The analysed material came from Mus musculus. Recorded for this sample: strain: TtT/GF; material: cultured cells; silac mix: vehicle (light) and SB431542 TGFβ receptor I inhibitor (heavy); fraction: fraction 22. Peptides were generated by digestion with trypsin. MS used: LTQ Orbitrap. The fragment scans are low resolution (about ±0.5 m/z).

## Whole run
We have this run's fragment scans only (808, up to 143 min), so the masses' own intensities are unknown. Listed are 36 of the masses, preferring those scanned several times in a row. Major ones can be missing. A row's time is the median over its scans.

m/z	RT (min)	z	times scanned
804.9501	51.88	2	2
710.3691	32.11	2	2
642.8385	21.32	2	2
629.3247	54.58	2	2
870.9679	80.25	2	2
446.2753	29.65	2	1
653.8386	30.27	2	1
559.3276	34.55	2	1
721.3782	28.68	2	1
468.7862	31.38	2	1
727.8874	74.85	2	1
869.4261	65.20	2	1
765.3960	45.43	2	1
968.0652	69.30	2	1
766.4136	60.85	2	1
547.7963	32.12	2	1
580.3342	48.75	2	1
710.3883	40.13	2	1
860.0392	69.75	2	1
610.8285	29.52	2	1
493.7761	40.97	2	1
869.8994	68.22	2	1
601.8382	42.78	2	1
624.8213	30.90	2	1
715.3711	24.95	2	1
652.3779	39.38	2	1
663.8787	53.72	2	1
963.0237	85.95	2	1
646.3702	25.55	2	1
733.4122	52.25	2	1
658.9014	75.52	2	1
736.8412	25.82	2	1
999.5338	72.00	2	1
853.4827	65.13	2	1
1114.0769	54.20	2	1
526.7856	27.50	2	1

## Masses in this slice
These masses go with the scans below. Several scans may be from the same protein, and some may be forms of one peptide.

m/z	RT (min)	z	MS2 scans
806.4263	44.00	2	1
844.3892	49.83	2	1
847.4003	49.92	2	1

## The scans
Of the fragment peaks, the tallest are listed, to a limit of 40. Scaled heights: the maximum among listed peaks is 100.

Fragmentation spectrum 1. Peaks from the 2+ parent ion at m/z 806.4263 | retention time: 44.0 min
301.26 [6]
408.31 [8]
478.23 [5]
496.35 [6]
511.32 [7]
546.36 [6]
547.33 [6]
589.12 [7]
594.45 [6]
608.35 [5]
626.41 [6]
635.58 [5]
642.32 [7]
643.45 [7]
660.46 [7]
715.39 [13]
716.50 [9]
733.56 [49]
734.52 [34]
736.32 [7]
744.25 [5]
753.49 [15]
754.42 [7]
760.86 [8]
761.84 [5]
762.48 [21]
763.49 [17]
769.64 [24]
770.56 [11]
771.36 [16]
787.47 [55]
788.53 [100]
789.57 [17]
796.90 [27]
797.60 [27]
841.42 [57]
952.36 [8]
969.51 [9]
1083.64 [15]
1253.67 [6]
Candidate: LGTSGLNQPTFQQSK(+6)
Confidence: 99%
What each peak is:
301.26 [6] unassigned
408.31 [8] unassigned
478.23 [5] y4-H2O
496.35 [6] y4
511.32 [7] b6-H2O
546.36 [6] unassigned
547.33 [6] unassigned
589.12 [7] unassigned
594.45 [6] unassigned
608.35 [5] unassigned
626.41 [6] unassigned
635.58 [5] unassigned
642.32 [7] unassigned
643.45 [7] unassigned
660.46 [7] unassigned
715.39 [13] unassigned
716.50 [9] unassigned
733.56 [49] unassigned
734.52 [34] unassigned
736.32 [7] unassigned
744.25 [5] y6
753.49 [15] b8-H2O
754.42 [7] unassigned
760.86 [8] unassigned
761.84 [5] unassigned
762.48 [21] unassigned
763.49 [17] unassigned
769.64 [24] unassigned
770.56 [11] unassigned
771.36 [16] b8
787.47 [55] unassigned
788.53 [100] unassigned
789.57 [17] unassigned
796.90 [27] unassigned
797.60 [27] prec-H2O++
841.42 [57] y7
952.36 [8] unassigned
969.51 [9] y8 or b10
1083.64 [15] y9
1253.67 [6] y11

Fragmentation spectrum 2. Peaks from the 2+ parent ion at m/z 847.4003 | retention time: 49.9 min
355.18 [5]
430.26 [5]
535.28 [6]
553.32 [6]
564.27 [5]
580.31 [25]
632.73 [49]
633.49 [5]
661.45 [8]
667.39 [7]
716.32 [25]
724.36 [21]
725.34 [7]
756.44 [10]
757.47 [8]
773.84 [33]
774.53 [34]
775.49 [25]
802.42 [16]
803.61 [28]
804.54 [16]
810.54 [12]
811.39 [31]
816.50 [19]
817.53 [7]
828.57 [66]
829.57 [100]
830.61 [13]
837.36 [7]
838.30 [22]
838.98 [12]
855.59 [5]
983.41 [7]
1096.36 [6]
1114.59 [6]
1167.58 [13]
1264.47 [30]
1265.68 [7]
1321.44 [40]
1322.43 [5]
Candidate: FPQGPPSQMGSPMGNR(+6)
Confidence: 99%
What each peak is:
355.18 [5] b3-H2O
430.26 [5] b4
535.28 [6] unassigned
553.32 [6] unassigned
564.27 [5] unassigned
580.31 [25] y5
632.73 [49] y12++
633.49 [5] unassigned
661.45 [8] y13++
667.39 [7] y6
716.32 [25] y14-H2O++
724.36 [21] y7
725.34 [7] unassigned
756.44 [10] unassigned
757.47 [8] unassigned
773.84 [33] y15++
774.53 [34] unassigned
775.49 [25] unassigned
802.42 [16] unassigned
803.61 [28] unassigned
804.54 [16] unassigned
810.54 [12] unassigned
811.39 [31] unassigned
816.50 [19] unassigned
817.53 [7] unassigned
828.57 [66] unassigned
829.57 [100] unassigned
830.61 [13] unassigned
837.36 [7] y8-H2O
838.30 [22] unassigned
838.98 [12] unassigned
855.59 [5] y8
983.41 [7] y9
1096.36 [6] b11-H2O
1114.59 [6] b11
1167.58 [13] y11
1264.47 [30] y12
1265.68 [7] unassigned
1321.44 [40] y13
1322.43 [5] y13 isotope

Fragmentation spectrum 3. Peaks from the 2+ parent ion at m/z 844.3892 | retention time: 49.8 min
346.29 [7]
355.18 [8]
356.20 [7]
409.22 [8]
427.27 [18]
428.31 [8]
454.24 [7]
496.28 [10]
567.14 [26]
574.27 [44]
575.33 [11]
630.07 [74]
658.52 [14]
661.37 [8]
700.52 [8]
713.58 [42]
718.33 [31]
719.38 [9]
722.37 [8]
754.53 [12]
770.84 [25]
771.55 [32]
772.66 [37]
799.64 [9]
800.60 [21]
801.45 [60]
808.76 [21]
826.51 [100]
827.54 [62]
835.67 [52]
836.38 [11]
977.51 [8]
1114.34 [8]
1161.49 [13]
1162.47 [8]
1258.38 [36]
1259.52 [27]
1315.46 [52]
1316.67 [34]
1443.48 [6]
Against scan 2, this peptide measures about 6.02 Da lighter. The peaks in common include that scan's b11. Shifted by that mass: that scan's y5 to 574.27, y6 to 661.37, y7 to 718.33, y9 to 977.51, y11 to 1161.49.
Candidate: FPQGPPSQMGSPMGNR
Confidence: 99%
What each peak is:
346.29 [7] y3
355.18 [8] b3-H2O
356.20 [7] unassigned
409.22 [8] unassigned
427.27 [18] unassigned
428.31 [8] unassigned
454.24 [7] unassigned
496.28 [10] unassigned
567.14 [26] unassigned
574.27 [44] y5
575.33 [11] y5 isotope
630.07 [74] y12++
658.52 [14] y13++
661.37 [8] y6
700.52 [8] unassigned
713.58 [42] unassigned
718.33 [31] y7
719.38 [9] y7 isotope
722.37 [8] y14++
754.53 [12] unassigned
770.84 [25] y15++
771.55 [32] unassigned
772.66 [37] unassigned
799.64 [9] unassigned
800.60 [21] unassigned
801.45 [60] unassigned
808.76 [21] unassigned
826.51 [100] unassigned
827.54 [62] unassigned
835.67 [52] prec-H2O++
836.38 [11] unassigned
977.51 [8] y9
1114.34 [8] b11
1161.49 [13] y11
1162.47 [8] y11 isotope
1258.38 [36] y12
1259.52 [27] y12 isotope
1315.46 [52] y13
1316.67 [34] unassigned
1443.48 [6] y14

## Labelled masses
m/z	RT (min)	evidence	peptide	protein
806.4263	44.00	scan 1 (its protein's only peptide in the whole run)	LGTSGLNQPTFQQSK(+6)	Cnot1 (rests on one peptide)
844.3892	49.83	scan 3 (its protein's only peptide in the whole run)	FPQGPPSQMGSPMGNR	Pspc1 (rests on one peptide)
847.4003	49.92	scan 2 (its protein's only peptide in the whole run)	FPQGPPSQMGSPMGNR(+6)	Pspc1 (rests on one peptide)